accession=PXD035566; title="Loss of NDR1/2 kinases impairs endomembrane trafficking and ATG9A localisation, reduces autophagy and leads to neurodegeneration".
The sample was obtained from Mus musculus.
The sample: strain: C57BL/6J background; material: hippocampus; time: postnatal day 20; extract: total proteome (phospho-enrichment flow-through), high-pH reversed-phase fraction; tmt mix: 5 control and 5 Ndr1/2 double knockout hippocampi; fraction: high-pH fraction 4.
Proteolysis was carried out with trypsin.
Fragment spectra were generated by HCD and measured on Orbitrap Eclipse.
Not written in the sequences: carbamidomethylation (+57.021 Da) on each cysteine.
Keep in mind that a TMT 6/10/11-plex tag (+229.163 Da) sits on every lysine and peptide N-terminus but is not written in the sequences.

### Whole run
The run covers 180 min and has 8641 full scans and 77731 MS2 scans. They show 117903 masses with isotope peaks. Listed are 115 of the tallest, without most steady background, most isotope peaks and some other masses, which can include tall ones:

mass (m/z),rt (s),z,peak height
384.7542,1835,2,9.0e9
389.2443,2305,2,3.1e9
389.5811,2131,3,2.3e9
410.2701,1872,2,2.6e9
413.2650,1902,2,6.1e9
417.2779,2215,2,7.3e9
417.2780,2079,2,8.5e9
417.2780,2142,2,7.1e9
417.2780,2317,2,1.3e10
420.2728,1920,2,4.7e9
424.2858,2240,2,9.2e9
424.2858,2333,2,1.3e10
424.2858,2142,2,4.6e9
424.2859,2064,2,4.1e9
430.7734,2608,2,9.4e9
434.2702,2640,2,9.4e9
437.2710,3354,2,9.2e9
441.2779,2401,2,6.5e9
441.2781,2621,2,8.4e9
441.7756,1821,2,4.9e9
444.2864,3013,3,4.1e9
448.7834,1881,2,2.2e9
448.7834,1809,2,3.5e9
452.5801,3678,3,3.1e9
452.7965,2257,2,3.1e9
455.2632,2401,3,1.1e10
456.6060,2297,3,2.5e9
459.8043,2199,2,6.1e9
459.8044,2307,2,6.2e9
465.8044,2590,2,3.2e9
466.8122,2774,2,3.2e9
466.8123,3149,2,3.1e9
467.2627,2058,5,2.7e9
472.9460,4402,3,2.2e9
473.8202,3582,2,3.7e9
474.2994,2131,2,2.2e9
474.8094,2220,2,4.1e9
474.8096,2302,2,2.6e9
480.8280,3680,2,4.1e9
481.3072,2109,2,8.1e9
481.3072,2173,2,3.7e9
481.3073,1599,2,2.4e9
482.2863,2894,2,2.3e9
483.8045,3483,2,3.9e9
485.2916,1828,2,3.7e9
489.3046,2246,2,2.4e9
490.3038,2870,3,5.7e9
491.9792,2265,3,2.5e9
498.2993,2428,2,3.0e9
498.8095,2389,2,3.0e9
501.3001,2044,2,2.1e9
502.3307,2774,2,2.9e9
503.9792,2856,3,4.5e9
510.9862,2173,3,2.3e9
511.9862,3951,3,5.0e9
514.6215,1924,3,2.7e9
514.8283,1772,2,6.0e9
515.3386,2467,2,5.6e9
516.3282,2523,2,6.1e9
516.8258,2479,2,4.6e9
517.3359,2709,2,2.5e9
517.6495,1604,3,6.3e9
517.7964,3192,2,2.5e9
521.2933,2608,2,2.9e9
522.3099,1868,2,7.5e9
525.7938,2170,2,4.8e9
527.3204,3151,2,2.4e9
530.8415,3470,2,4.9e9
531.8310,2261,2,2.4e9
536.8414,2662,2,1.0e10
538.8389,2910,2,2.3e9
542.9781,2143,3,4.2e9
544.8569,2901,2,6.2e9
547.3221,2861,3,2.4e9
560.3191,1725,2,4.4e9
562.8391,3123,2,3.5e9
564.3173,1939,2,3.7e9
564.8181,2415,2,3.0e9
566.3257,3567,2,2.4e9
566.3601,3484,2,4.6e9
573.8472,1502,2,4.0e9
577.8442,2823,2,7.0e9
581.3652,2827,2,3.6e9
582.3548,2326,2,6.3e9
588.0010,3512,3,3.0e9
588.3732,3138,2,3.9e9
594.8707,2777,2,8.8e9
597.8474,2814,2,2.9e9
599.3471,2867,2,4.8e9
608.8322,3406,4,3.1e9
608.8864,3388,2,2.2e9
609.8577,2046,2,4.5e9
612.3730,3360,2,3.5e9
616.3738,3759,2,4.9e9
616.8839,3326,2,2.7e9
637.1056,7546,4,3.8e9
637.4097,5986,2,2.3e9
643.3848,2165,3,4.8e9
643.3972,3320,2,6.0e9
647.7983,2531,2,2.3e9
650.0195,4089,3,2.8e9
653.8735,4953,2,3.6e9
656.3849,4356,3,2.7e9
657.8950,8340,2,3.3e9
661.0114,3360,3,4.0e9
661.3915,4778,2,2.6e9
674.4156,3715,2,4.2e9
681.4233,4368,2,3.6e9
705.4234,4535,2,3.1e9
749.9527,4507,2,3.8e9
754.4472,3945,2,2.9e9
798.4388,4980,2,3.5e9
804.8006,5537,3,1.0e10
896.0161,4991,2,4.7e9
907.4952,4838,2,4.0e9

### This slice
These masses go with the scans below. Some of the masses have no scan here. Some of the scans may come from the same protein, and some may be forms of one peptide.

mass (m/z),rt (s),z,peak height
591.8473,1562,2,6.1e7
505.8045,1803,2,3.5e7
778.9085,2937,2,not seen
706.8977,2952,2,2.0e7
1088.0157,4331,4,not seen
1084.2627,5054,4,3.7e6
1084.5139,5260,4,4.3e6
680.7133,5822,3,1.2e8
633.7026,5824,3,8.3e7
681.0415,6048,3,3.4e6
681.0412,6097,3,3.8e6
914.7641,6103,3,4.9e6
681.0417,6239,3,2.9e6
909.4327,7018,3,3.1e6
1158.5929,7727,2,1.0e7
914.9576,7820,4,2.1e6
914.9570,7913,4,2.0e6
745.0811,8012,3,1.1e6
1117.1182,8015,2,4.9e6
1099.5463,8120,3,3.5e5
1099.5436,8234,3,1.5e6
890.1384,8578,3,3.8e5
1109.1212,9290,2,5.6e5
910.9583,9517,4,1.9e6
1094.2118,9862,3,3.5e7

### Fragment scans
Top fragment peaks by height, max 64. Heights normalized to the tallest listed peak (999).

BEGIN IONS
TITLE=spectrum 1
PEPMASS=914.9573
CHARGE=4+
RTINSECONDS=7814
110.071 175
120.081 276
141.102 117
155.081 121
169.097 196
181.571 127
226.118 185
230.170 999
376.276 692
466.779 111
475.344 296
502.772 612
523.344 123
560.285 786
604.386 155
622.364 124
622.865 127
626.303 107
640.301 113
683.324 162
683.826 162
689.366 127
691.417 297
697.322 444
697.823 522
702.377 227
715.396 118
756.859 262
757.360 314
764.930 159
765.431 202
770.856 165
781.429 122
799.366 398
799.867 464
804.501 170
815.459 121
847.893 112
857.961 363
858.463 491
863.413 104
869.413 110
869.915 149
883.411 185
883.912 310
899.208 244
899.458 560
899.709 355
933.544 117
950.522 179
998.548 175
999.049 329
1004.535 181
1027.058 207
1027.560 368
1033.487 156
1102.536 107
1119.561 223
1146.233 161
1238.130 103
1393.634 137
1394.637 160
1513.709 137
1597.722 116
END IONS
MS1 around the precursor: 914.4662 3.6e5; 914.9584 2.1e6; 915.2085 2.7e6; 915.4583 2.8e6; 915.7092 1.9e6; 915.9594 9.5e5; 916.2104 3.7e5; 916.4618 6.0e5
Interpreted peaks:
376.276: y1
475.344: y2
604.386: y3
691.417: y4
804.501: y5
933.544: y6
1004.535: b7
502.772: b7 2+
1119.561: b8
560.285: b8 2+
640.301: b9 2+
1393.634: b10
697.322: b10 2+
770.856: b11 2+
1597.722: b12
799.366: b12 2+
847.893: b13 2+
883.411: b14 2+
702.377: b4-NH3
815.459: b5-NH3
1102.536: b8-NH3
226.118: int. GPA
120.081: Imm-F
230.170: cleaved tag
697.823: b10 2+ isotope
799.867: b12 2+ isotope
883.912: b14 2+ isotope
1394.637: b10 isotope
Call: FGRELGDDCNFGPALGEVGEAM[+15.9949]RELSEVK - almost certain, 99%

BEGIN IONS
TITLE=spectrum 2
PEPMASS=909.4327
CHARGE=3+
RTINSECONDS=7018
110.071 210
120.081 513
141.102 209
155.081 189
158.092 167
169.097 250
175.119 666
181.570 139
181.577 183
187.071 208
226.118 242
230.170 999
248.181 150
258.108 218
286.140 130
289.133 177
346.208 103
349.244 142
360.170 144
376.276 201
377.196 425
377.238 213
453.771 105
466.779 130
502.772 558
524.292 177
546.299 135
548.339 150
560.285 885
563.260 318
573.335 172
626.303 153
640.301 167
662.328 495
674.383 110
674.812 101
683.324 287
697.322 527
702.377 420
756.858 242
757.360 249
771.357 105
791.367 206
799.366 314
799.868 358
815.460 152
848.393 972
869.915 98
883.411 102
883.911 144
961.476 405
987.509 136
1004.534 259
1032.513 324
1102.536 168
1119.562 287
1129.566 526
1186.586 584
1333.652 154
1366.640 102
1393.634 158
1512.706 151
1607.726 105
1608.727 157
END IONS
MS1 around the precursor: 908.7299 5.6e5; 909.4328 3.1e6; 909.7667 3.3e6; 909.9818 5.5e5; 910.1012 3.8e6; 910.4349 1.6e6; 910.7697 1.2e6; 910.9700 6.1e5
Relative to scan 1, the neutral mass is about 930.52 Da lighter. Shared peaks include that scan's b7 2+, b8, b8 2+, b9 2+, b10, b10 2+, b12 2+ and b14 2+.
Interpreted peaks:
175.119: y1
377.196: y3
563.260: y5
662.328: y6
791.367: y7
848.393: y8
961.476: y9
1032.513: y10
1129.566: y11
1186.586: y12
1333.652: y13
1607.726: y15
377.238: b1
1004.534: b7
502.772: b7 2+
1119.562: b8
560.285: b8 2+
640.301: b9 2+
1393.634: b10
697.322: b10 2+
799.366: b12 2+
883.411: b14 2+
158.092: y1-NH3
289.133: y2-NH3
360.170: y3-NH3
573.335: b3-NH3
702.377: b4-NH3
815.460: b5-NH3
987.509: b7-NH3
1102.536: b8-NH3
349.244: a1
141.102: int. PA-CO
155.081: int. GP
169.097: int. PA
187.071: int. GE
226.118: int. GPA
258.108: int. GEA
286.140: int. LGD
120.081: Imm-F
230.170: cleaved tag
799.868: b12 2+ isotope
883.911: b14 2+ isotope
1608.727: y15 isotope
Call: FGRELGDDCNFGPALGEVGEAMR - almost certain, 99%

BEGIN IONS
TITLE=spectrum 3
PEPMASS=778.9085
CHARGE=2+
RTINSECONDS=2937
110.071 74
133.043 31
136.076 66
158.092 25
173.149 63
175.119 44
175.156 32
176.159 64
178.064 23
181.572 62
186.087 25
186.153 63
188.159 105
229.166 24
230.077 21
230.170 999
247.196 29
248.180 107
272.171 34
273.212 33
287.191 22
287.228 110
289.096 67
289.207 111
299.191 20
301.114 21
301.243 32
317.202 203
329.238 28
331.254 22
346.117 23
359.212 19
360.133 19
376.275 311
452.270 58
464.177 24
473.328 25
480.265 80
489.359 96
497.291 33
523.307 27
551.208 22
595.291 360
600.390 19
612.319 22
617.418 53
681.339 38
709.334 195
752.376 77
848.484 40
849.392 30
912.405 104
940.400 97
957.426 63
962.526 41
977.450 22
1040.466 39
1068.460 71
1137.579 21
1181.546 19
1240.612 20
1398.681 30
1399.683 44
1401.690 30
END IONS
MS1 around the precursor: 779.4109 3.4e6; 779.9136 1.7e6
Interpreted peaks:
376.275: y1
489.359: y2
617.418: y3
848.484: y5
962.526: y6
1240.612: y8
317.202: b1
480.265: b2
595.291: b3
709.334: b4
940.400: b6
1068.460: b7
1181.546: b8
600.390: y3-NH3
289.207: a1
452.270: a2
681.339: a4
912.405: a6
1040.466: a7
301.114: int. DNA
346.117: int. NAC
360.133: int. ACQ
464.177: int. YDNA
133.043: Imm-C(cam)
136.076: Imm-Y
230.170: cleaved tag
Call: SYDNACQIK - almost certain, 99%

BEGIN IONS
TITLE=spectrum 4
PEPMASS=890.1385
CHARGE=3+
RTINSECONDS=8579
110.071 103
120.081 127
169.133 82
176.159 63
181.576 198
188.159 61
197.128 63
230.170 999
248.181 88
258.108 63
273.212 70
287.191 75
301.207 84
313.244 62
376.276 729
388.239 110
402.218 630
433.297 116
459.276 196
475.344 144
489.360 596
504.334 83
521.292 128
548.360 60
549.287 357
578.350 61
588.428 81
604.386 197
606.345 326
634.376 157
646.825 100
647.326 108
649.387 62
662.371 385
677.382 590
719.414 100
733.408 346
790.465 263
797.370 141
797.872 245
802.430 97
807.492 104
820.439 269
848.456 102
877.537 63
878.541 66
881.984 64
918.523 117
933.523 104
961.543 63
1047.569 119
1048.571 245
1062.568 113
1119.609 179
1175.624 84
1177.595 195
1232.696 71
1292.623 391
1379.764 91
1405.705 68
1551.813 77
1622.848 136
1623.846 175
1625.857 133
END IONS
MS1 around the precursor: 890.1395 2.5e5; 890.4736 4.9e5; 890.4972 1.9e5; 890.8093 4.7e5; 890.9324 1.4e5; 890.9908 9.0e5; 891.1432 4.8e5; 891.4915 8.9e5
Interpreted peaks:
376.276: y1
475.344: y2
588.428: y3
877.537: y6
646.825: b10 2+
797.370: b13 2+
120.081: Imm-F
230.170: cleaved tag
647.326: b10 2+ isotope
797.872: b13 2+ isotope
878.541: y6 isotope
Call: NRDGGTFISDADDVVSAMIVK - highly likely, 90%

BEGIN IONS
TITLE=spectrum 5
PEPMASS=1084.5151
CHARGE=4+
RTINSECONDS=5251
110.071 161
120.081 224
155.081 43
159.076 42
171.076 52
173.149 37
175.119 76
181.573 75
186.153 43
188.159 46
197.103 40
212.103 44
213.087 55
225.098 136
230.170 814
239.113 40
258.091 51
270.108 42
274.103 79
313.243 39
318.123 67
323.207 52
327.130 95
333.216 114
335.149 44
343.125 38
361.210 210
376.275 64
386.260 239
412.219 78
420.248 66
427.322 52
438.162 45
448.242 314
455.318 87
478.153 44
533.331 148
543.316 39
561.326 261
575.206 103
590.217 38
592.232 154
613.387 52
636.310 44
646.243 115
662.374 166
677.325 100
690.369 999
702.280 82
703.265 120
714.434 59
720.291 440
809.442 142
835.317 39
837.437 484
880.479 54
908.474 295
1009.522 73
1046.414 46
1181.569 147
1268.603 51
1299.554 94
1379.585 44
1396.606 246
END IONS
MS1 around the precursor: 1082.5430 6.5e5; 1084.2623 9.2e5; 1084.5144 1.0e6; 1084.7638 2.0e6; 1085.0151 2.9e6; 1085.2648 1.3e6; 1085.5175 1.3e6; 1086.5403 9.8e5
Interpreted peaks:
175.119: y1
335.149: y2
592.232: y4
720.291: y5
835.317: y6
361.210: b1
448.242: b2
561.326: b3
690.369: b4
837.437: b5
908.474: b6
1009.522: b7
1181.569: b9
1268.603: b10
318.123: y2-NH3
478.153: y3-NH3
575.206: y4-NH3
703.265: y5-NH3
1046.414: y8-CH4SO
1299.554: y11-CH4SO
1396.606: y12-CH4SO
543.316: b3-H2O
333.216: a1
420.248: a2
533.331: a3
662.374: a4
809.442: a5
880.479: a6
155.081: int. PG
159.076: int. TG
197.103: int. SH-CO
213.087: int. PN[+0.9840]
225.098: int. SH
239.113: int. HT
258.091: int. PC
270.108: int. PN[+0.9840]G
274.103: int. TGD
327.130: int. PN[+0.9840]GG
427.322: int. PK-CO
455.318: int. PK
613.387: int. GTPK
110.071: Imm-H
120.081: Imm-F
230.170: cleaved tag
Call: MSLEFATGDSTQPN[+0.9840]GGLSHTGTPKPPGVQM[+15.9949]DQPCCR as its M+1 isotope - more likely than not, 70%; or MSLEFATGDSTQPNGGLSHTGTPKPP[+15.9949]GVQMDQPCCR as its M+2 isotope - less likely, 5%

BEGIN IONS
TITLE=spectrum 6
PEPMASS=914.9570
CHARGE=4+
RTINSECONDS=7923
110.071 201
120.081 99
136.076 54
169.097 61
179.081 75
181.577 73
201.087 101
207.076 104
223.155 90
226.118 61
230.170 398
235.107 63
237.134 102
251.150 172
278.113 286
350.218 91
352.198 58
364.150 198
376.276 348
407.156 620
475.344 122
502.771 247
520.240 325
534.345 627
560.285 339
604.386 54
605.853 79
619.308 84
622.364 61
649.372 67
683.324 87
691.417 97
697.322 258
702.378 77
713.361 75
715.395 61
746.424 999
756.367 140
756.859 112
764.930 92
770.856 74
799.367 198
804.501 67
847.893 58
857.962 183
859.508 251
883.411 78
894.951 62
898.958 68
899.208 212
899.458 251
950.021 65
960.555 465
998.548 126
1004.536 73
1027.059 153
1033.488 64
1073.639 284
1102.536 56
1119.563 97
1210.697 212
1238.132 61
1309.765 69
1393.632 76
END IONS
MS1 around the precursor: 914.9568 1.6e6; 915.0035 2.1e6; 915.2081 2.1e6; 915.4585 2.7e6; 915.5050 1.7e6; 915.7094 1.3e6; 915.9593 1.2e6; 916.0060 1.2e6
The same precursor as scan 1, but 2 min later. Recurring here: that scan's b12 2+, b13 2+, b14 2+, y1, y2, y3, y4 and y5.
Interpreted peaks:
376.276: y1
475.344: y2
604.386: y3
691.417: y4
804.501: y5
1004.536: b7
502.771: b7 2+
1119.563: b8
560.285: b8 2+
1393.632: b10
697.322: b10 2+
770.856: b11 2+
799.367: b12 2+
847.893: b13 2+
883.411: b14 2+
702.378: b4-NH3
1102.536: b8-NH3
898.958: parent-CH4SO 4+
226.118: int. GPA
120.081: Imm-F
230.170: cleaved tag
899.208: parent-CH4SO 4+ isotope
899.458: parent-CH4SO 4+ 2nd isotope
Call: FGRELGDDCNFGPALGEVGEAM[+15.9949]RELSEVK - highly likely, 90%

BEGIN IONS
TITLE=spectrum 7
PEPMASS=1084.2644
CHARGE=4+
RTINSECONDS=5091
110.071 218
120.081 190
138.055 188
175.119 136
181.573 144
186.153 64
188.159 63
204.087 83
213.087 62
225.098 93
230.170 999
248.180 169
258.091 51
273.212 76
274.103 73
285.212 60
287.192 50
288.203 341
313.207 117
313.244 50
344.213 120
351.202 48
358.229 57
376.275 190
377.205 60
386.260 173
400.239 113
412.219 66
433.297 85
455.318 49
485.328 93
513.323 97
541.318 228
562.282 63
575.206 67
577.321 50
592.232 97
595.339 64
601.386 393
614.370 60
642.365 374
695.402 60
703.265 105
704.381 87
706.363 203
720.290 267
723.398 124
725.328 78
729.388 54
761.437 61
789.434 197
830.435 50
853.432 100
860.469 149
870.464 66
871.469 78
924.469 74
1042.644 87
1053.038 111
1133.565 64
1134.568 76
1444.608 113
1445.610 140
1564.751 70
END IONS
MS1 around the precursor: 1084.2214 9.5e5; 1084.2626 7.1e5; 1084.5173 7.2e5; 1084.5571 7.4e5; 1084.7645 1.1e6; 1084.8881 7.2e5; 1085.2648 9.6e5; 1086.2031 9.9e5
Interpreted peaks:
175.119: y1
592.232: y4
720.290: y5
1444.608: y12
377.205: b1
577.321: b3
706.363: b4
853.432: b5
924.469: b6
575.206: y4-NH3
703.265: y5-NH3
400.239: b2-CH4SO
513.323: b3-CH4SO
642.365: b4-CH4SO
789.434: b5-CH4SO
860.469: b6-CH4SO
1133.565: b9-CH4SO
274.103: int. TGD
351.202: int. PPGV
110.071: Imm-H
120.081: Imm-F
230.170: cleaved tag
1134.568: b9-CH4SO isotope
1445.610: y12 isotope
Call: M[+15.9949]SLEFATGDSTQPN[+0.9840]GGLSHTGTPKPPGVQMDQPCCR - more likely than not, 75%; or M[+15.9949]SLEFATGDSTQPNGGLSHTGTPKPPGVQMDQPCCR as its M+1 isotope - less likely, 5%
Either deamidation, or the instrument picked a heavier isotope.

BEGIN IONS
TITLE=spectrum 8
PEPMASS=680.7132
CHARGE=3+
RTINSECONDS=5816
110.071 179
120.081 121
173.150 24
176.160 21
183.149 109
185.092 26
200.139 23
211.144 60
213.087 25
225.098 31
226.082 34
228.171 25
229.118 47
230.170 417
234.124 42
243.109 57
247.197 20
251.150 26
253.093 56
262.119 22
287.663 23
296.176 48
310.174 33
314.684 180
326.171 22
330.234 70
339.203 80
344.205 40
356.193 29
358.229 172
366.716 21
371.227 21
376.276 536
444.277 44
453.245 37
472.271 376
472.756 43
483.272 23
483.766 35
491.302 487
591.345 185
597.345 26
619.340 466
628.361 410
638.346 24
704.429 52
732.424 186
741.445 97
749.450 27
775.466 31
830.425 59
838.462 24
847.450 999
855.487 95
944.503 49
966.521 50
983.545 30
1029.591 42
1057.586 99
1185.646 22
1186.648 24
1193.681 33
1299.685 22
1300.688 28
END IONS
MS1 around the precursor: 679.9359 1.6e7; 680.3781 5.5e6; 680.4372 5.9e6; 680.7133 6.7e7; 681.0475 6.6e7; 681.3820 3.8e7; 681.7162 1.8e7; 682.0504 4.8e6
Interpreted peaks:
376.276: y1
491.302: y2
628.361: y3
314.684: y3 2+
741.445: y4
371.227: y4 2+
855.487: y5
983.545: y6
1193.681: y8
597.345: y8 2+
358.229: b1
472.271: b2
619.340: b3
732.424: b4
847.450: b5
944.503: b6
1057.586: b7
1185.646: b8
1299.685: b9
838.462: y5-NH3
966.521: y6-NH3
483.272: y6-H2O 2+
483.766: y6-NH3 2+
830.425: b5-NH3
330.234: a1
444.277: a2
591.345: a3
704.429: a4
1029.591: a7
183.149: int. PL-CO
185.092: int. DP-CO
211.144: int. PL
213.087: int. DP
225.098: int. HD-CO
229.118: int. ID
234.124: int. NF-CO
243.109: int. QN
251.150: int. LH
253.093: int. HD
262.119: int. NF
326.171: int. IDP
339.203: int. PLQ
356.193: int. LQN
453.245: int. PLQN
110.071: Imm-H
120.081: Imm-F
230.170: cleaved tag
1186.648: b8 isotope
1300.688: b9 isotope
Call: QNFIDPLQNLHDK - almost certain, 99%

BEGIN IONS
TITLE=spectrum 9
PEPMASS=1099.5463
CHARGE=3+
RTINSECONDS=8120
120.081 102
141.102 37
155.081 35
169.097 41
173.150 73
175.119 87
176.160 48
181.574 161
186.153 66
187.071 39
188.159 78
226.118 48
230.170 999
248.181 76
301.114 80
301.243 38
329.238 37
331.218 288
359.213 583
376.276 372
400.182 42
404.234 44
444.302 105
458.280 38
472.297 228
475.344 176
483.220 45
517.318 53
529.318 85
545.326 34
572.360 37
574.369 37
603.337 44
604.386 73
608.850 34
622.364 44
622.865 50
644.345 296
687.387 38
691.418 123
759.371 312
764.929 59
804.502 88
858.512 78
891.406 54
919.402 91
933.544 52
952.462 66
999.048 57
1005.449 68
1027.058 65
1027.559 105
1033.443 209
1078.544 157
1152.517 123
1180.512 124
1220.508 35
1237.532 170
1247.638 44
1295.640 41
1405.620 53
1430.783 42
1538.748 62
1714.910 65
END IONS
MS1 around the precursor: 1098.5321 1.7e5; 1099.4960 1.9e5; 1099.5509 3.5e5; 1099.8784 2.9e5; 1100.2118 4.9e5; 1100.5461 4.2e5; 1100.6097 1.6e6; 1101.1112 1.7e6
Relative to scan 6, the neutral mass is about 360.18 Da lighter. Shared peaks include that scan's y1, y2, y3, y4 and y5. Shifted by that mass: that scan's b7 to 644.345 (b4 here), b8 to 759.371 (b5 here), b10 to 1033.443 (b7 here).
Interpreted peaks:
376.276: y1
475.344: y2
604.386: y3
691.418: y4
804.502: y5
933.544: y6
545.326: y7 2+
359.213: b1
472.297: b2
529.318: b3
644.345: b4
759.371: b5
919.402: b6
1033.443: b7
1180.512: b8
1237.532: b9
1405.620: b11
1714.910: y14-CH4SO
1220.508: b9-NH3
331.218: a1
444.302: a2
891.406: a6
1005.449: a7
1152.517: a8
141.102: int. PA-CO
155.081: int. GP
169.097: int. PA
187.071: int. GE
226.118: int. GPA
120.081: Imm-F
230.170: cleaved tag
Call: ELGDDCNFGPALGEVGEAM[+15.9949]RELSEVK - almost certain, 99%

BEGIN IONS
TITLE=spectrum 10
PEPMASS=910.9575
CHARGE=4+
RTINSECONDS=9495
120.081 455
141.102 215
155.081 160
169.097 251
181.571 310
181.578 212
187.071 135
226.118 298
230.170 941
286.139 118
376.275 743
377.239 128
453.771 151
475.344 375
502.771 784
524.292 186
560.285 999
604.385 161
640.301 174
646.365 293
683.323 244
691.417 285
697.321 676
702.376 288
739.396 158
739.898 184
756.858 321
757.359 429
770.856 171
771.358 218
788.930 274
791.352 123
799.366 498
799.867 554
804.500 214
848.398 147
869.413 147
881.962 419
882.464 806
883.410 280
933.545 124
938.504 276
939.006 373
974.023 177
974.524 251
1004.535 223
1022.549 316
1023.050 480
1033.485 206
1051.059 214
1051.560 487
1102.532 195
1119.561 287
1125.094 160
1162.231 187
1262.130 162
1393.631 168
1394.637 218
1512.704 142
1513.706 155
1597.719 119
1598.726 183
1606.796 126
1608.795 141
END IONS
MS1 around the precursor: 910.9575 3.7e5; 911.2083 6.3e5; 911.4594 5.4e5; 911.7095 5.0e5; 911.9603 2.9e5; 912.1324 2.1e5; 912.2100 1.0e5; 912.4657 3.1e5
Relative to scan 6, this peptide measures about 16.00 Da lighter. The peaks in common include scan 6's b11 2+, b12 2+, b14 2+, y1, y2, y3, y4 and y5.
Interpreted peaks:
376.275: y1
475.344: y2
604.385: y3
691.417: y4
804.500: y5
933.545: y6
646.365: y9 2+
739.396: y11 2+
788.930: y12 2+
881.962: y14 2+
938.504: y15 2+
974.023: y16 2+
1022.549: y17 2+
1051.059: y18 2+
377.239: b1
1004.535: b7
502.771: b7 2+
1119.561: b8
560.285: b8 2+
640.301: b9 2+
1393.631: b10
697.321: b10 2+
770.856: b11 2+
1597.719: b12
799.366: b12 2+
883.410: b14 2+
702.376: b4-NH3
1102.532: b8-NH3
141.102: int. PA-CO
155.081: int. GP
169.097: int. PA
187.071: int. GE
226.118: int. GPA
286.139: int. LGD
120.081: Imm-F
230.170: cleaved tag
739.898: y11 2+ isotope
771.358: b11 2+ isotope
799.867: b12 2+ isotope
882.464: y14 2+ isotope
939.006: y15 2+ isotope
974.524: y16 2+ isotope
1023.050: y17 2+ isotope
1051.560: y18 2+ isotope
1394.637: b10 isotope
1598.726: b12 isotope
Call: FGRELGDDCNFGPALGEVGEAMRELSEVK - almost certain, 99%

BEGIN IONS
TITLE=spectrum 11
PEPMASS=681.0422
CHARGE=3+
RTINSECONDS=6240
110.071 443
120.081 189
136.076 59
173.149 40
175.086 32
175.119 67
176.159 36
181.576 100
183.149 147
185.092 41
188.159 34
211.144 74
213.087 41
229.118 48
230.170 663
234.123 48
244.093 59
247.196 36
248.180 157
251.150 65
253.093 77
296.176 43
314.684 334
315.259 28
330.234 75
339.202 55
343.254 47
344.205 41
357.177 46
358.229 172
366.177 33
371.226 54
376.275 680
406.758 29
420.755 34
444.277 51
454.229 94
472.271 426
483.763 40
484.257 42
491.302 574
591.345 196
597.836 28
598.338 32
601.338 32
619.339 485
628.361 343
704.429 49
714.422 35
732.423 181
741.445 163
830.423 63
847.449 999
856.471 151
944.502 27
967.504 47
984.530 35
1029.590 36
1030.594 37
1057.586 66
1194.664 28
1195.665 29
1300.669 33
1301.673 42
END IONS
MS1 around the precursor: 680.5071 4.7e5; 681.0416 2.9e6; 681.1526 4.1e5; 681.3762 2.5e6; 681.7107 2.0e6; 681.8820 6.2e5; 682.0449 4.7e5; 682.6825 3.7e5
Compared with scan 8, the neutral mass is about 0.99 Da heavier. The peaks in common include scan 8's b6, b7, y1, y2, y3, y3 2+, y4 and y4 2+. Shifted by that mass, divided by the ion's charge: scan 8's b9 to 1300.669, y5 to 856.471, y6 to 984.530, y8 to 1194.664, y8 2+ to 597.836.
Interpreted peaks:
376.275: y1
491.302: y2
628.361: y3
314.684: y3 2+
741.445: y4
371.226: y4 2+
856.471: y5
984.530: y6
1194.664: y8
597.836: y8 2+
358.229: b1
472.271: b2
619.339: b3
732.423: b4
847.449: b5
944.502: b6
1057.586: b7
1300.669: b9
967.504: y6-NH3
483.763: y6-H2O 2+
484.257: y6-NH3 2+
830.423: b5-NH3
330.234: a1
444.277: a2
591.345: a3
704.429: a4
1029.590: a7
183.149: int. PL-CO
185.092: int. DP-CO
211.144: int. PL
213.087: int. DP
229.118: int. ID
244.093: int. QN[+0.9840]
251.150: int. LH
253.093: int. HD
339.202: int. PLQ
357.177: int. LQN[+0.9840]
366.177: int. N[+0.9840]LH
454.229: int. DPLQ
110.071: Imm-H
120.081: Imm-F
230.170: cleaved tag
598.338: y8 2+ isotope
1030.594: a7 isotope
1195.665: y8 isotope
1301.673: b9 isotope
Call: QNFIDPLQN[+0.9840]LHDK - almost certain, 99%

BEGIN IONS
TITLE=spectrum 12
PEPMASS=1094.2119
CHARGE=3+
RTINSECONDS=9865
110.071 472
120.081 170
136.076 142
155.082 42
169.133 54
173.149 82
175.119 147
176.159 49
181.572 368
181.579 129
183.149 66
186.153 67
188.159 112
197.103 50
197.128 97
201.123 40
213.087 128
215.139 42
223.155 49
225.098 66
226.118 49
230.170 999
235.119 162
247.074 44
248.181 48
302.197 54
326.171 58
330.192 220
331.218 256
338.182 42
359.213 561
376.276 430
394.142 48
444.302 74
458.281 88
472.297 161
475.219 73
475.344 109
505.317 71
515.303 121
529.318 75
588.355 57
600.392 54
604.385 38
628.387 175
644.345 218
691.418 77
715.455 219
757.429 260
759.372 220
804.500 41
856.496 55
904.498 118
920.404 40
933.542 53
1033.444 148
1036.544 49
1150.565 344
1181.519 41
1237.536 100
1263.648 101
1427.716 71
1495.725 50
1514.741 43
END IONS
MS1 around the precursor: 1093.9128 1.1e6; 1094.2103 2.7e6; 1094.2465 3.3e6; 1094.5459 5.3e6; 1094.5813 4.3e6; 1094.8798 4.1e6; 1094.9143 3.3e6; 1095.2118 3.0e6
Against scan 9, the neutral mass is about 16.00 Da lighter. Recurring here: that scan's b7, b9, y1, y2, y3, y4, y5 and y6.
Interpreted peaks:
376.276: y1
475.344: y2
604.385: y3
691.418: y4
804.500: y5
933.542: y6
359.213: b1
472.297: b2
529.318: b3
644.345: b4
759.372: b5
1033.444: b7
1237.536: b9
331.218: a1
444.302: a2
226.118: int. GPA
120.081: Imm-F
230.170: cleaved tag
Call: ELGDDCNFGPALGEVGEAMRELSEVK - almost certain, 99%

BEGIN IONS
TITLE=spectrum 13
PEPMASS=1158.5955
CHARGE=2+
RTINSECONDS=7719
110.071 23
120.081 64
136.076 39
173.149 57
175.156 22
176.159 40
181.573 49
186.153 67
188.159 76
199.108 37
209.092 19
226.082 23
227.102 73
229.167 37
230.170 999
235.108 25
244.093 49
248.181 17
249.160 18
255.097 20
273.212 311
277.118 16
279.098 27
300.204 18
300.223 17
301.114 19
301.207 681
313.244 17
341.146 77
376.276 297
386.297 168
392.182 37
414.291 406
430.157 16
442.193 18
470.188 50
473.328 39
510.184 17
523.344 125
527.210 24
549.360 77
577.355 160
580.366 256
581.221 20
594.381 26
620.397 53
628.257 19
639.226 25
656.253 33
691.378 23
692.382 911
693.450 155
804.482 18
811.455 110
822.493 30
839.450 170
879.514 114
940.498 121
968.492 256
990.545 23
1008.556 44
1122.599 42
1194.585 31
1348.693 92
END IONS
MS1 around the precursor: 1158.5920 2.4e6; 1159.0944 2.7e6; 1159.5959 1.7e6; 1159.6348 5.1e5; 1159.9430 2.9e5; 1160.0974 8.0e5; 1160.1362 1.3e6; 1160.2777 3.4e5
Interpreted peaks:
376.276: y1
523.344: y2
580.366: y3
693.450: y4
822.493: y5
879.514: y6
1008.556: y7
1122.599: y8
1348.693: y10
301.207: b1
414.291: b2
577.355: b3
692.382: b4
839.450: b5
968.492: b6
1194.585: b8
804.482: y5-H2O
990.545: y7-H2O
273.212: a1
386.297: a2
549.360: a3
811.455: a5
940.498: a6
199.108: int. EP-CO
209.092: int. EP-H2O
226.082: int. EN-H2O
227.102: int. EP
244.093: int. EN
277.118: int. FE
279.098: int. YD
301.114: int. NEG
341.146: int. PEN
392.182: int. LYD
430.157: int. ENEG
470.188: int. EPEN
527.210: int. PENEG
656.253: int. PENEGE
120.081: Imm-F
136.076: Imm-Y
230.170: cleaved tag
Call: ALYDFEPENEGELGFK - almost certain, 99%

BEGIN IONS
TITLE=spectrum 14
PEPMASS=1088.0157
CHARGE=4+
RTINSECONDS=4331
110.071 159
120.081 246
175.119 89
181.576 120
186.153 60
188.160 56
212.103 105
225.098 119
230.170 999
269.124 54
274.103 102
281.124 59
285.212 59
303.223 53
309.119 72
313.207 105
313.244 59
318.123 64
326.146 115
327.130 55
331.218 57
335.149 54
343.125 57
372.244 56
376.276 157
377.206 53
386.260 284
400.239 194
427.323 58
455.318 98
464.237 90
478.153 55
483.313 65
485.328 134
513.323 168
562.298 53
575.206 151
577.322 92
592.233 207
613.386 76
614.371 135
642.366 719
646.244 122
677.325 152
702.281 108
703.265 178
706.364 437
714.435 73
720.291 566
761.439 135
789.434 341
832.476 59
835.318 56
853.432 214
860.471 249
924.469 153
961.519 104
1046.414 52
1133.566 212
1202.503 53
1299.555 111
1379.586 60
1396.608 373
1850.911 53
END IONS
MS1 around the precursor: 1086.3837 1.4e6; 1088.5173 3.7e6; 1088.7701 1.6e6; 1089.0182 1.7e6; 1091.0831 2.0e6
Interpreted peaks:
175.119: y1
335.149: y2
592.233: y4
720.291: y5
835.318: y6
377.206: b1
464.237: b2
577.322: b3
706.364: b4
853.432: b5
924.469: b6
318.123: y2-NH3
478.153: y3-NH3
575.206: y4-NH3
703.265: y5-NH3
1046.414: y8-CH4SO
1202.503: y10-CH4SO
1299.555: y11-CH4SO
1396.608: y12-CH4SO
1850.911: y14-CH4SO
400.239: b2-CH4SO
513.323: b3-CH4SO
642.366: b4-CH4SO
789.434: b5-CH4SO
860.471: b6-CH4SO
961.519: b7-CH4SO
1133.566: b9-CH4SO
269.124: int. PNG
274.103: int. TGD
326.146: int. SHT
613.386: int. GTPK
110.071: Imm-H
120.081: Imm-F
230.170: cleaved tag
Call: M[+15.9949]SLEFATGDSTQPNGGLSHTGTPKPPGVQM[+15.9949]DQPCCR - highly likely, 90%

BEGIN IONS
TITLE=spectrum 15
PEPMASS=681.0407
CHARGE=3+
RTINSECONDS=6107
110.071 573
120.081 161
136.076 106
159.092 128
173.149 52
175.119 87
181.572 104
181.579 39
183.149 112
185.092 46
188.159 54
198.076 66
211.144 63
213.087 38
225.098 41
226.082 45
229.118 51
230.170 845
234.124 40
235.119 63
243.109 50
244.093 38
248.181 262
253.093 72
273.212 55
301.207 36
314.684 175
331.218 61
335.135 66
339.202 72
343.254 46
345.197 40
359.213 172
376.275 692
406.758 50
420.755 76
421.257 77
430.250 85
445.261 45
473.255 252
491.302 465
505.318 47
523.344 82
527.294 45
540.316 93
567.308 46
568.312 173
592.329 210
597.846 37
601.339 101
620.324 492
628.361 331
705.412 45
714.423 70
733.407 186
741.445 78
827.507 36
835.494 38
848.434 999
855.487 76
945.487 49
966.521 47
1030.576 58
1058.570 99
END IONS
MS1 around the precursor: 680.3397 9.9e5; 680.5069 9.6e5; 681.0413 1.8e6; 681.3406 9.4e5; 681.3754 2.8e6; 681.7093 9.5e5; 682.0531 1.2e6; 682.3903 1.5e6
The same precursor as scan 11, but 2 min earlier. A modification may sit on another residue here, which would move the fragments between the two sites. Recurring here: that scan's y1, y2, y3, y3 2+ and y4.
Interpreted peaks:
376.275: y1
491.302: y2
628.361: y3
314.684: y3 2+
741.445: y4
855.487: y5
359.213: b1
473.255: b2
620.324: b3
733.407: b4
848.434: b5
945.487: b6
1058.570: b7
966.521: y6-NH3
331.218: a1
445.261: a2
592.329: a3
705.412: a4
1030.576: a7
183.149: int. PL-CO
185.092: int. DP-CO
211.144: int. PL
213.087: int. DP
225.098: int. HD-CO
229.118: int. ID
243.109: int. QN
253.093: int. HD
339.202: int. PLQ
110.071: Imm-H
120.081: Imm-F
230.170: cleaved tag
Call: Q[+0.9840]NFIDPLQNLHDK - almost certain, 98%

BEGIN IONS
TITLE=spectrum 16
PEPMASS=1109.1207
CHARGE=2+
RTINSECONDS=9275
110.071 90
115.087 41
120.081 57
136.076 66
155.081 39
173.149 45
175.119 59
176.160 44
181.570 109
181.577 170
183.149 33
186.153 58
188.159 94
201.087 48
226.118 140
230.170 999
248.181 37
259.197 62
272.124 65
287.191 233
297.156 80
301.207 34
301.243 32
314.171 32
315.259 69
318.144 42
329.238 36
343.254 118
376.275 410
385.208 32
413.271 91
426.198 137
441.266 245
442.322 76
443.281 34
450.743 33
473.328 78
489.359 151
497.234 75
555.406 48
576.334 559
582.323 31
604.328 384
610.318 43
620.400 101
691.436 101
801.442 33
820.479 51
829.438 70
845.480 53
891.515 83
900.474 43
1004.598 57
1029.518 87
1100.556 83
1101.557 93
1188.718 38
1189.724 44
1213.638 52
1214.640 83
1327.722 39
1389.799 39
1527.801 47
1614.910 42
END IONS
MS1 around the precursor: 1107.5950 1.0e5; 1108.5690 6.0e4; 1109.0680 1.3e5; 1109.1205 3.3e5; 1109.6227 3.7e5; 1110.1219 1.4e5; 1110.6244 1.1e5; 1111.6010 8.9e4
Interpreted peaks:
376.275: y1
489.359: y2
620.400: y3
691.436: y4
820.479: y5
891.515: y6
1004.598: y7
1188.718: y9
287.191: b1
441.266: b3
604.328: b4
829.438: b6
900.474: b7
1029.518: b8
1100.556: b9
1213.638: b10
259.197: a1
413.271: a3
576.334: a4
801.442: a6
272.124: int. AEA
297.156: int. PQA
314.171: int. EAL
318.144: int. PGY
385.208: int. AEAL
426.198: int. PQAE
497.234: int. PQAEA
610.318: int. PQAEAL
136.076: Imm-Y
230.170: cleaved tag
1101.557: b9 isotope
1189.724: y9 isotope
Call: GPGYPQAEALLAEAMLK - almost certain, 99%

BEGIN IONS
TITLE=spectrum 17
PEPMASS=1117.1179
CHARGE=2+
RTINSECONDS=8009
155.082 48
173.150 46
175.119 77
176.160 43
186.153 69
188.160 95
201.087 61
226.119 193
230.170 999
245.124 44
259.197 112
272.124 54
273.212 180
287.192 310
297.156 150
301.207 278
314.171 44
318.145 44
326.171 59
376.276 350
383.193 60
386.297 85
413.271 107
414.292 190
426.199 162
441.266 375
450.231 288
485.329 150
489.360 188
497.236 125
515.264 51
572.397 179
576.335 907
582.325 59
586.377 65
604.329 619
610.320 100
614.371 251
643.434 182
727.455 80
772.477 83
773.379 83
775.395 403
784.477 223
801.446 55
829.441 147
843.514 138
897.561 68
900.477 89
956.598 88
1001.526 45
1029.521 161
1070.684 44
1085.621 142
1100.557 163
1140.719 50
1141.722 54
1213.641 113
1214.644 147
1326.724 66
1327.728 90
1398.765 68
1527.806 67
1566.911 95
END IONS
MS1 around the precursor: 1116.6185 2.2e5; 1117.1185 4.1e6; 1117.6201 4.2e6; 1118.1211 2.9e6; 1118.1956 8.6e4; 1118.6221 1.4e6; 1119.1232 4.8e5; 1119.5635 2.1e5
Against scan 16, this peptide measures about 15.99 Da heavier. Shared peaks include that scan's b4, b6, b7, b8, b9, b10, y1 and y2.
Interpreted peaks:
376.276: y1
489.360: y2
287.192: b1
441.266: b3
604.329: b4
829.441: b6
900.477: b7
1029.521: b8
1100.557: b9
1213.641: b10
1326.724: b11
572.397: y3-CH4SO
643.434: y4-CH4SO
772.477: y5-CH4SO
843.514: y6-CH4SO
956.598: y7-CH4SO
1140.719: y9-CH4SO
259.197: a1
413.271: a3
576.335: a4
801.446: a6
1001.526: a8
272.124: int. AEA
297.156: int. PQA
314.171: int. EAL
318.145: int. PGY
426.199: int. PQAE
497.236: int. PQAEA
610.320: int. PQAEAL
230.170: cleaved tag
1141.722: y9-CH4SO isotope
1214.644: b10 isotope
1327.728: b11 isotope
Call: GPGYPQAEALLAEAM[+15.9949]LK - almost certain, 99%

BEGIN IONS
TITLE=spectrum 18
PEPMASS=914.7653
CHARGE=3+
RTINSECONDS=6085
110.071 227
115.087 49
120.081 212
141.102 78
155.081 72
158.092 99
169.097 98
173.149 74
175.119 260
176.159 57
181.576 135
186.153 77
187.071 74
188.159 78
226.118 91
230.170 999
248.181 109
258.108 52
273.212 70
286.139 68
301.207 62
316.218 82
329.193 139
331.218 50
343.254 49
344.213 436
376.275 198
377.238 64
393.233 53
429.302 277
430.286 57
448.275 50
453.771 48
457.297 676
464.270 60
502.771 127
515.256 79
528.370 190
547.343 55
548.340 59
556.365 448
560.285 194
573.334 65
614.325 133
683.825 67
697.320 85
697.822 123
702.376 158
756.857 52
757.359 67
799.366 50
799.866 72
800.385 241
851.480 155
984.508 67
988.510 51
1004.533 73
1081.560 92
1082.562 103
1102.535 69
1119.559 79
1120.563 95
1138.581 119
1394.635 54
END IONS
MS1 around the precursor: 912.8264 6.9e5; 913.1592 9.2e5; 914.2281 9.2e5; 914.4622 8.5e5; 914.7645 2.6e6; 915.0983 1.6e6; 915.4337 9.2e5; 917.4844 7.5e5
Relative to scan 2, this peptide measures about 16.00 Da heavier. The peaks in common include scan 2's b1, b7, b7 2+, b8, b8 2+, b10 2+, b12 2+ and y1.
Interpreted peaks:
175.119: y1
377.238: b1
1004.533: b7
502.771: b7 2+
1119.559: b8
560.285: b8 2+
697.320: b10 2+
799.366: b12 2+
158.092: y1-NH3
329.193: y3-CH4SO
515.256: y5-CH4SO
614.325: y6-CH4SO
800.385: y8-CH4SO
984.508: y10-CH4SO
1081.560: y11-CH4SO
1138.581: y12-CH4SO
573.334: b3-NH3
702.376: b4-NH3
1102.535: b8-NH3
120.081: Imm-F
230.170: cleaved tag
697.822: b10 2+ isotope
799.866: b12 2+ isotope
1082.562: y11-CH4SO isotope
1120.563: b8 isotope
Call: FGRELGDDCNFGPALGEVGEAM[+15.9949]R - highly likely, 90%

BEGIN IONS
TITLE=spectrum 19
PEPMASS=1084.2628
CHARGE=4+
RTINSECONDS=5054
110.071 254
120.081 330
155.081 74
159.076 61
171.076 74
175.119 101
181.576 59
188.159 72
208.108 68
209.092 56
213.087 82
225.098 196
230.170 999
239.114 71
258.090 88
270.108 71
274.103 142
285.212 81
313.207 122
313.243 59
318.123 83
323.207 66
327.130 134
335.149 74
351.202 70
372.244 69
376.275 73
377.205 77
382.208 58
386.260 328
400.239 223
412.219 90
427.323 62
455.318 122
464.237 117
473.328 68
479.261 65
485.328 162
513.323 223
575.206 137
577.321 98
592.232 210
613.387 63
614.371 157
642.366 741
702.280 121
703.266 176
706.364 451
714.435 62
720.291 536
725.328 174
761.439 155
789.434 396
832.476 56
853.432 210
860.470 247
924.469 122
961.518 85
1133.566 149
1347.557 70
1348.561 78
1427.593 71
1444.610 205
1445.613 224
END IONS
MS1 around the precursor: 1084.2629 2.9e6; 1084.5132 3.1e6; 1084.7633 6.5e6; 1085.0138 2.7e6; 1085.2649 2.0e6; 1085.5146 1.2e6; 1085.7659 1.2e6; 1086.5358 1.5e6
Relative to scan 14, the neutral mass is about 15.01 Da lighter. The peaks in common include that scan's b3, b4, b5, b6, y1, y2, y4 and y5.
Interpreted peaks:
175.119: y1
335.149: y2
592.232: y4
720.291: y5
1347.557: y11
1444.610: y12
377.205: b1
464.237: b2
577.321: b3
706.364: b4
853.432: b5
924.469: b6
318.123: y2-NH3
575.206: y4-NH3
703.266: y5-NH3
1427.593: y12-NH3
400.239: b2-CH4SO
513.323: b3-CH4SO
642.366: b4-CH4SO
789.434: b5-CH4SO
860.470: b6-CH4SO
961.518: b7-CH4SO
1133.566: b9-CH4SO
270.108: int. PN[+0.9840]G
274.103: int. TGD
327.130: int. PN[+0.9840]GG
351.202: int. PPGV
382.208: int. PGVQ
479.261: int. PPGVQ
613.387: int. GTPK
110.071: Imm-H
120.081: Imm-F
230.170: cleaved tag
1348.561: y11 isotope
1445.613: y12 isotope
Call: M[+15.9949]SLEFATGDSTQPN[+0.9840]GGLSHTGTPKPPGVQMDQPCCR - more likely than not, 75%; or M[+15.9949]SLEFATGDSTQ[+0.9840]PNGGLSHTGTPKPPGVQMDQPCCR - less likely, 10%
Too few site-determining ions to place the modification firmly.

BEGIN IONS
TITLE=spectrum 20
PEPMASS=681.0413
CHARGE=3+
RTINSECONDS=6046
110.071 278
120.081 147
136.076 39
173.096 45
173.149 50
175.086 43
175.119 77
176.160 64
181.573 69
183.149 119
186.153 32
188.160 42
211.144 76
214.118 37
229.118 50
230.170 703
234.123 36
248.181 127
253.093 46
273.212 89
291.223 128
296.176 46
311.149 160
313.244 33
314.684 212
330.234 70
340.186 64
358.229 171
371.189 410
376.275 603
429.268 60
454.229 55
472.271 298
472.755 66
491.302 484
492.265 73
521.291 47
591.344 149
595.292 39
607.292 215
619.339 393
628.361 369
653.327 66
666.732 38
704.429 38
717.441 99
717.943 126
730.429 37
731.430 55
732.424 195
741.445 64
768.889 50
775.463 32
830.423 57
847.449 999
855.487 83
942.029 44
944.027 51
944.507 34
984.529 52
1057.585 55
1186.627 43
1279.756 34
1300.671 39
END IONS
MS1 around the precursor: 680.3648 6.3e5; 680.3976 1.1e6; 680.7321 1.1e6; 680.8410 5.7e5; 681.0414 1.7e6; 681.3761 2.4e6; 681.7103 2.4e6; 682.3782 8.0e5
The same precursor as scan 15. A modification may sit on another residue here, which would move the fragments between the two sites. The peaks in common include scan 15's y1, y2, y3, y3 2+, y4 and y5.
Interpreted peaks:
376.275: y1
491.302: y2
628.361: y3
314.684: y3 2+
741.445: y4
855.487: y5
984.529: y6
358.229: b1
472.271: b2
619.339: b3
732.424: b4
847.449: b5
944.507: b6
1057.585: b7
1186.627: b8
1300.671: b9
830.423: b5-NH3
330.234: a1
591.344: a3
704.429: a4
183.149: int. PL-CO
211.144: int. PL
229.118: int. ID
253.093: int. HD
340.186: int. PLQ[+0.9840]
454.229: int. PLQ[+0.9840]N
110.071: Imm-H
120.081: Imm-F
230.170: cleaved tag
Call: QNFIDPLQ[+0.9840]NLHDK - almost certain, 99%

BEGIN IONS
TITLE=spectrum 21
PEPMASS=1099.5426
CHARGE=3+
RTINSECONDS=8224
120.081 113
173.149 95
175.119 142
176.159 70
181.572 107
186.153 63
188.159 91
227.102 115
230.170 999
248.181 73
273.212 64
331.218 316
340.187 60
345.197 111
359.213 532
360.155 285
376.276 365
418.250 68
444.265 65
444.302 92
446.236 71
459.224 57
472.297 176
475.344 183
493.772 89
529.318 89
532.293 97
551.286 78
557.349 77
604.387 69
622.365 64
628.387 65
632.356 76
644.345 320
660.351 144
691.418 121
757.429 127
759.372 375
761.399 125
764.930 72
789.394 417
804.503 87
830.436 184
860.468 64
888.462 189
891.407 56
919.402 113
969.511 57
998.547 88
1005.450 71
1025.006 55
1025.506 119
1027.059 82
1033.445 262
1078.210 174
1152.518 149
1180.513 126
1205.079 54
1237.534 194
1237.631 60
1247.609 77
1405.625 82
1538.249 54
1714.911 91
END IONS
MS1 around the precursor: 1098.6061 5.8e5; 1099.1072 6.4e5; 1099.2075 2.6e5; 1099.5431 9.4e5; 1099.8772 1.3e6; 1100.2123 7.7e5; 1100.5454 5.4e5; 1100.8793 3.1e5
The same precursor as scan 9, but 2 min later. Shared peaks include scan 9's b8, b9, b11, y1, y2, y3, y4 and y5.
Interpreted peaks:
376.276: y1
475.344: y2
604.387: y3
691.418: y4
804.503: y5
359.213: b1
472.297: b2
529.318: b3
644.345: b4
759.372: b5
919.402: b6
1033.445: b7
1180.513: b8
1237.534: b9
1405.625: b11
1714.911: y14-CH4SO
331.218: a1
444.302: a2
891.407: a6
1005.450: a7
1152.518: a8
1078.210: parent-CH4SO 3+
120.081: Imm-F
230.170: cleaved tag
Call: ELGDDCNFGPALGEVGEAM[+15.9949]RELSEVK - almost certain, 99%

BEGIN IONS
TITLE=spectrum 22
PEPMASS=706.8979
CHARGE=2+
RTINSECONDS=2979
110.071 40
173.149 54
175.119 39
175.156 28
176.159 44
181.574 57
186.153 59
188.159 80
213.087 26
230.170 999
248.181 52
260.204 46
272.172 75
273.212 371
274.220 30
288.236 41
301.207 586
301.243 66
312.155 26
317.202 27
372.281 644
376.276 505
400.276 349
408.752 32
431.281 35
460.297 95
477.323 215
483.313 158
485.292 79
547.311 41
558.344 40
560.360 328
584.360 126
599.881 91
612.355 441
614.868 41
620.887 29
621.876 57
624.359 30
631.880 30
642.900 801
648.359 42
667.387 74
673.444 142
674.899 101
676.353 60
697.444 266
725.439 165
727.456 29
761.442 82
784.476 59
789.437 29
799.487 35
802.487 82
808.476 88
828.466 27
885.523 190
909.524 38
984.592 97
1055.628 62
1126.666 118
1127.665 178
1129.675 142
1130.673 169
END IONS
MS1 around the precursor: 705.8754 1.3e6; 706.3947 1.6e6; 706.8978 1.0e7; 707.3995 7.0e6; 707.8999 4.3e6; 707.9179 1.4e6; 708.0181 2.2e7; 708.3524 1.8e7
Interpreted peaks:
376.276: y1
477.323: y2
624.359: y3
301.207: b1
400.276: b2
547.311: b3
676.353: b4
789.437: b5
460.297: y2-NH3
560.360: y3-CH4SO
673.444: y4-CH4SO
802.487: y5-CH4SO
483.313: b3-CH4SO
612.355: b4-CH4SO
725.439: b5-CH4SO
273.212: a1
372.281: a2
648.359: a4
761.442: a5
674.899: parent-CH4SO 2+
230.170: cleaved tag
Call: AVM[+15.9949]EIM[+15.9949]TK - almost certain, 99%

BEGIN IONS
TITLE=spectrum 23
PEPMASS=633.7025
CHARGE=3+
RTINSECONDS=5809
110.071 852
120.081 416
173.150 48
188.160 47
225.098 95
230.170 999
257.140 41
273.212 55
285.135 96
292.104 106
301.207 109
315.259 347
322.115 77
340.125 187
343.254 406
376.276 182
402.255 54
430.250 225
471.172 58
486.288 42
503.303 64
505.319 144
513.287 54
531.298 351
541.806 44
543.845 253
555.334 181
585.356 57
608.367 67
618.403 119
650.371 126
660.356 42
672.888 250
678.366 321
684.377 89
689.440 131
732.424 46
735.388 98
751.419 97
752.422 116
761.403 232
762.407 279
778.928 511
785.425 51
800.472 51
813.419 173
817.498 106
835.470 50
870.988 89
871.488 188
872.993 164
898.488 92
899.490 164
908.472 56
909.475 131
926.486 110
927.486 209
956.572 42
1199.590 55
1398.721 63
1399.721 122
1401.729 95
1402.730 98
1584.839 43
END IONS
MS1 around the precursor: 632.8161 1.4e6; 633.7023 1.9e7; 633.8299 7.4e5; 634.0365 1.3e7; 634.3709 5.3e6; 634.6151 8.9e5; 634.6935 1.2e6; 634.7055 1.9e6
Interpreted peaks:
376.276: y1
505.319: y2
618.403: y3
689.440: y4
817.498: y5
543.845: y7 2+
608.367: y8 2+
672.888: y9 2+
778.928: y11 2+
343.254: b1
555.334: b3
684.377: b4
813.419: b5
541.806: b7 2+
800.472: y5-NH3
956.572: y6-NH3
315.259: a1
785.425: a5
471.172: int. PDEE
230.170: cleaved tag
Call: IPDEELRQALEK - almost certain, 99%

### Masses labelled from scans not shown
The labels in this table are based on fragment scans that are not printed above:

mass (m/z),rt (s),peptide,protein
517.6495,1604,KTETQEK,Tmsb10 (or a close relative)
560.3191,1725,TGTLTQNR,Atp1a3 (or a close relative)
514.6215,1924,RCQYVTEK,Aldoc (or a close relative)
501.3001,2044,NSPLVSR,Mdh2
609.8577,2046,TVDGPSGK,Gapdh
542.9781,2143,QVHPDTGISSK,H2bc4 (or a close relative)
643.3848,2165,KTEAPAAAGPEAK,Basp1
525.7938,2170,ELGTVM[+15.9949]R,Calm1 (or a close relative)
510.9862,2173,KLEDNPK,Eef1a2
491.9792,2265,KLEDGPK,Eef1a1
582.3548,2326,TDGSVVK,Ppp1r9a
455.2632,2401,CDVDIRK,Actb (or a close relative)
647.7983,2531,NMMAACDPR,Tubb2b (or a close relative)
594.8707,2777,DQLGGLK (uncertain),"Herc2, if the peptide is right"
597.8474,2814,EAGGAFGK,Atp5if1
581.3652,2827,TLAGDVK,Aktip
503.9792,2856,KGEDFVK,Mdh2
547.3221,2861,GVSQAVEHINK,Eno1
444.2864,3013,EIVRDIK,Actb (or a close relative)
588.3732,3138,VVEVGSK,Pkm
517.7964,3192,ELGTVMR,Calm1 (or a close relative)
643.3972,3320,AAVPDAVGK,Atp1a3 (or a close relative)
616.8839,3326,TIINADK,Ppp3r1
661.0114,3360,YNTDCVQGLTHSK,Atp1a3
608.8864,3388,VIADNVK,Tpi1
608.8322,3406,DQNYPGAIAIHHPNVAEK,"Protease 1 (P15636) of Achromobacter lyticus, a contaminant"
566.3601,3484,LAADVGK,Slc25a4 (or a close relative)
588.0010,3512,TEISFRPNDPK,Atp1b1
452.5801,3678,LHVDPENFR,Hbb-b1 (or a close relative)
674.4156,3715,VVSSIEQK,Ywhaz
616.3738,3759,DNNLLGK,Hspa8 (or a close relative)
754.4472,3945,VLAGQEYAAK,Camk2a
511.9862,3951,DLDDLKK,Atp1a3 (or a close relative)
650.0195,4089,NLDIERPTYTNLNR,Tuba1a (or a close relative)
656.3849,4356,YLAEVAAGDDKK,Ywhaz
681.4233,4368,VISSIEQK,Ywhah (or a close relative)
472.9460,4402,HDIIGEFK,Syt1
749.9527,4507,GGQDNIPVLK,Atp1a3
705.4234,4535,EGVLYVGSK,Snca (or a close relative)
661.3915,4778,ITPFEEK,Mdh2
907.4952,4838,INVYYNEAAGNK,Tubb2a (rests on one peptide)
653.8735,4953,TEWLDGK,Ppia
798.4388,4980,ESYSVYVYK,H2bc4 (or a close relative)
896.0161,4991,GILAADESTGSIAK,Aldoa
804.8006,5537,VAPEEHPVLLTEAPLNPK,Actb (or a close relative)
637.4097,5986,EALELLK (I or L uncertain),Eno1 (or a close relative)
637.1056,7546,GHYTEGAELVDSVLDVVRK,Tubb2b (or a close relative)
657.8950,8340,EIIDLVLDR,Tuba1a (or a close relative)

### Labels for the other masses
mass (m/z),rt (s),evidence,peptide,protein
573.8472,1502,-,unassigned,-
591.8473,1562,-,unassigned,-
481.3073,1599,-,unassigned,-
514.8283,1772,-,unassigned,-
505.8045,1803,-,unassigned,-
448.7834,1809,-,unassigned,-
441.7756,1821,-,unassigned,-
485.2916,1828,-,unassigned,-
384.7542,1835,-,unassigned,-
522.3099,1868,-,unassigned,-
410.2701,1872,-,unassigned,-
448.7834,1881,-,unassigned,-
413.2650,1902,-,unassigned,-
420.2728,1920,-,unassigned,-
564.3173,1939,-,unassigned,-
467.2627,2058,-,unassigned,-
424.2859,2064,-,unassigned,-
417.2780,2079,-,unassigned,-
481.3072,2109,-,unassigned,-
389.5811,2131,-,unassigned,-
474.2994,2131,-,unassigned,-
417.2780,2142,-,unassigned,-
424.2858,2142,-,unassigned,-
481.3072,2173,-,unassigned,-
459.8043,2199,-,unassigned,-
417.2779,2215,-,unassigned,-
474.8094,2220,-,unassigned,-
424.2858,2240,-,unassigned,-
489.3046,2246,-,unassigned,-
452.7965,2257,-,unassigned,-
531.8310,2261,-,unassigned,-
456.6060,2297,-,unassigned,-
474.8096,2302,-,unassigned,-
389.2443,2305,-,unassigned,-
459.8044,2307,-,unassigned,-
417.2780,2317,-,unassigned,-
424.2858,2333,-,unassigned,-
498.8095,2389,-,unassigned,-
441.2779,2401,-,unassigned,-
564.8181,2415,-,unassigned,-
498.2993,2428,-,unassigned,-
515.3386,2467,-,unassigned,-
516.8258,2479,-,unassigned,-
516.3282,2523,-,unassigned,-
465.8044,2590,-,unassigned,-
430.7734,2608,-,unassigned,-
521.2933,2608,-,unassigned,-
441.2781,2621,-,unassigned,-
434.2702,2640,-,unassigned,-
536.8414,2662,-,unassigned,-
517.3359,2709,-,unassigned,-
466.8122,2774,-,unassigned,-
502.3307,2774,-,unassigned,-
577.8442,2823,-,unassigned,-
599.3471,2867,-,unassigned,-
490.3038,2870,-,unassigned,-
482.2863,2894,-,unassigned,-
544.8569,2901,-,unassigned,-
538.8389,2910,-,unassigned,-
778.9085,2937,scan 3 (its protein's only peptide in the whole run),SYDNACQIK,Tmeff2 (rests on one peptide)
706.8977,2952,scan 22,AVM[+15.9949]EIM[+15.9949]TK,Sh3gl2
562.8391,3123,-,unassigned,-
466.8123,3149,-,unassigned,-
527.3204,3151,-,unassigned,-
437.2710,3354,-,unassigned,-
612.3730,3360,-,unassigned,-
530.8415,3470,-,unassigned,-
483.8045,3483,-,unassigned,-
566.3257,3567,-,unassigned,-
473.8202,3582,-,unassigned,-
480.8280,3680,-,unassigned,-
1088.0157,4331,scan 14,M[+15.9949]SLEFATGDSTQPNGGLSHTGTPKPPGVQM[+15.9949]DQPCCR,Sh3gl2
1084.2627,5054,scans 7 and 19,M[+15.9949]SLEFATGDSTQPN[+0.9840]GGLSHTGTPKPPGVQMDQPCCR (uncertain),"Sh3gl2, if the peptide is right"
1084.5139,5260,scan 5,MSLEFATGDSTQPN[+0.9840]GGLSHTGTPKPPGVQM[+15.9949]DQPCCR as its M+1 isotope (uncertain),"Sh3gl2, if the peptide is right"
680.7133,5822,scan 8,QNFIDPLQNLHDK,Sh3gl2
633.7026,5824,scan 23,IPDEELRQALEK,Sh3gl2 (or a close relative)
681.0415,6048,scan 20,QNFIDPLQ[+0.9840]NLHDK,Sh3gl2
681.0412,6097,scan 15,Q[+0.9840]NFIDPLQNLHDK,Sh3gl2
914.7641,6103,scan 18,FGRELGDDCNFGPALGEVGEAM[+15.9949]R,Sh3gl2
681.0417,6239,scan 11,QNFIDPLQN[+0.9840]LHDK,Sh3gl2
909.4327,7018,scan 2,FGRELGDDCNFGPALGEVGEAMR,Sh3gl2
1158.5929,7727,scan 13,ALYDFEPENEGELGFK,Sh3gl2
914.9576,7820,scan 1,FGRELGDDCNFGPALGEVGEAM[+15.9949]RELSEVK,Sh3gl2
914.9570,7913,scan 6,FGRELGDDCNFGPALGEVGEAM[+15.9949]RELSEVK,Sh3gl2
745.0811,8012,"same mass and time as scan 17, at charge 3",GPGYPQAEALLAEAM[+15.9949]LK,Sh3gl2
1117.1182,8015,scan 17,GPGYPQAEALLAEAM[+15.9949]LK,Sh3gl2
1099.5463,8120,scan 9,ELGDDCNFGPALGEVGEAM[+15.9949]RELSEVK,Sh3gl2
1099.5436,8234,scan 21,ELGDDCNFGPALGEVGEAM[+15.9949]RELSEVK,Sh3gl2
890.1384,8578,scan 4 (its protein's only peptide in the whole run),NRDGGTFISDADDVVSAMIVK,Iws1 (rests on one peptide)
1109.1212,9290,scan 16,GPGYPQAEALLAEAMLK,Sh3gl2
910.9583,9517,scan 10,FGRELGDDCNFGPALGEVGEAMRELSEVK,Sh3gl2
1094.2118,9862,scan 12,ELGDDCNFGPALGEVGEAMRELSEVK,Sh3gl2

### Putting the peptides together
- Scans 1, 2, 6, 8, 9, 10, 11, 12, 13, 14, 15, 16, 17, 18, 19, 20, 21, 22 and 23: 9 peptides of Endophilin-A1 (Sh3gl2, Q62420). These scans cover residues 46-53, 83-128, 137-149, 178-189 and 261-312 of its 352 residues. 1 of the peptides could also come from a close relative. Scans 5 and 7 may belong here too.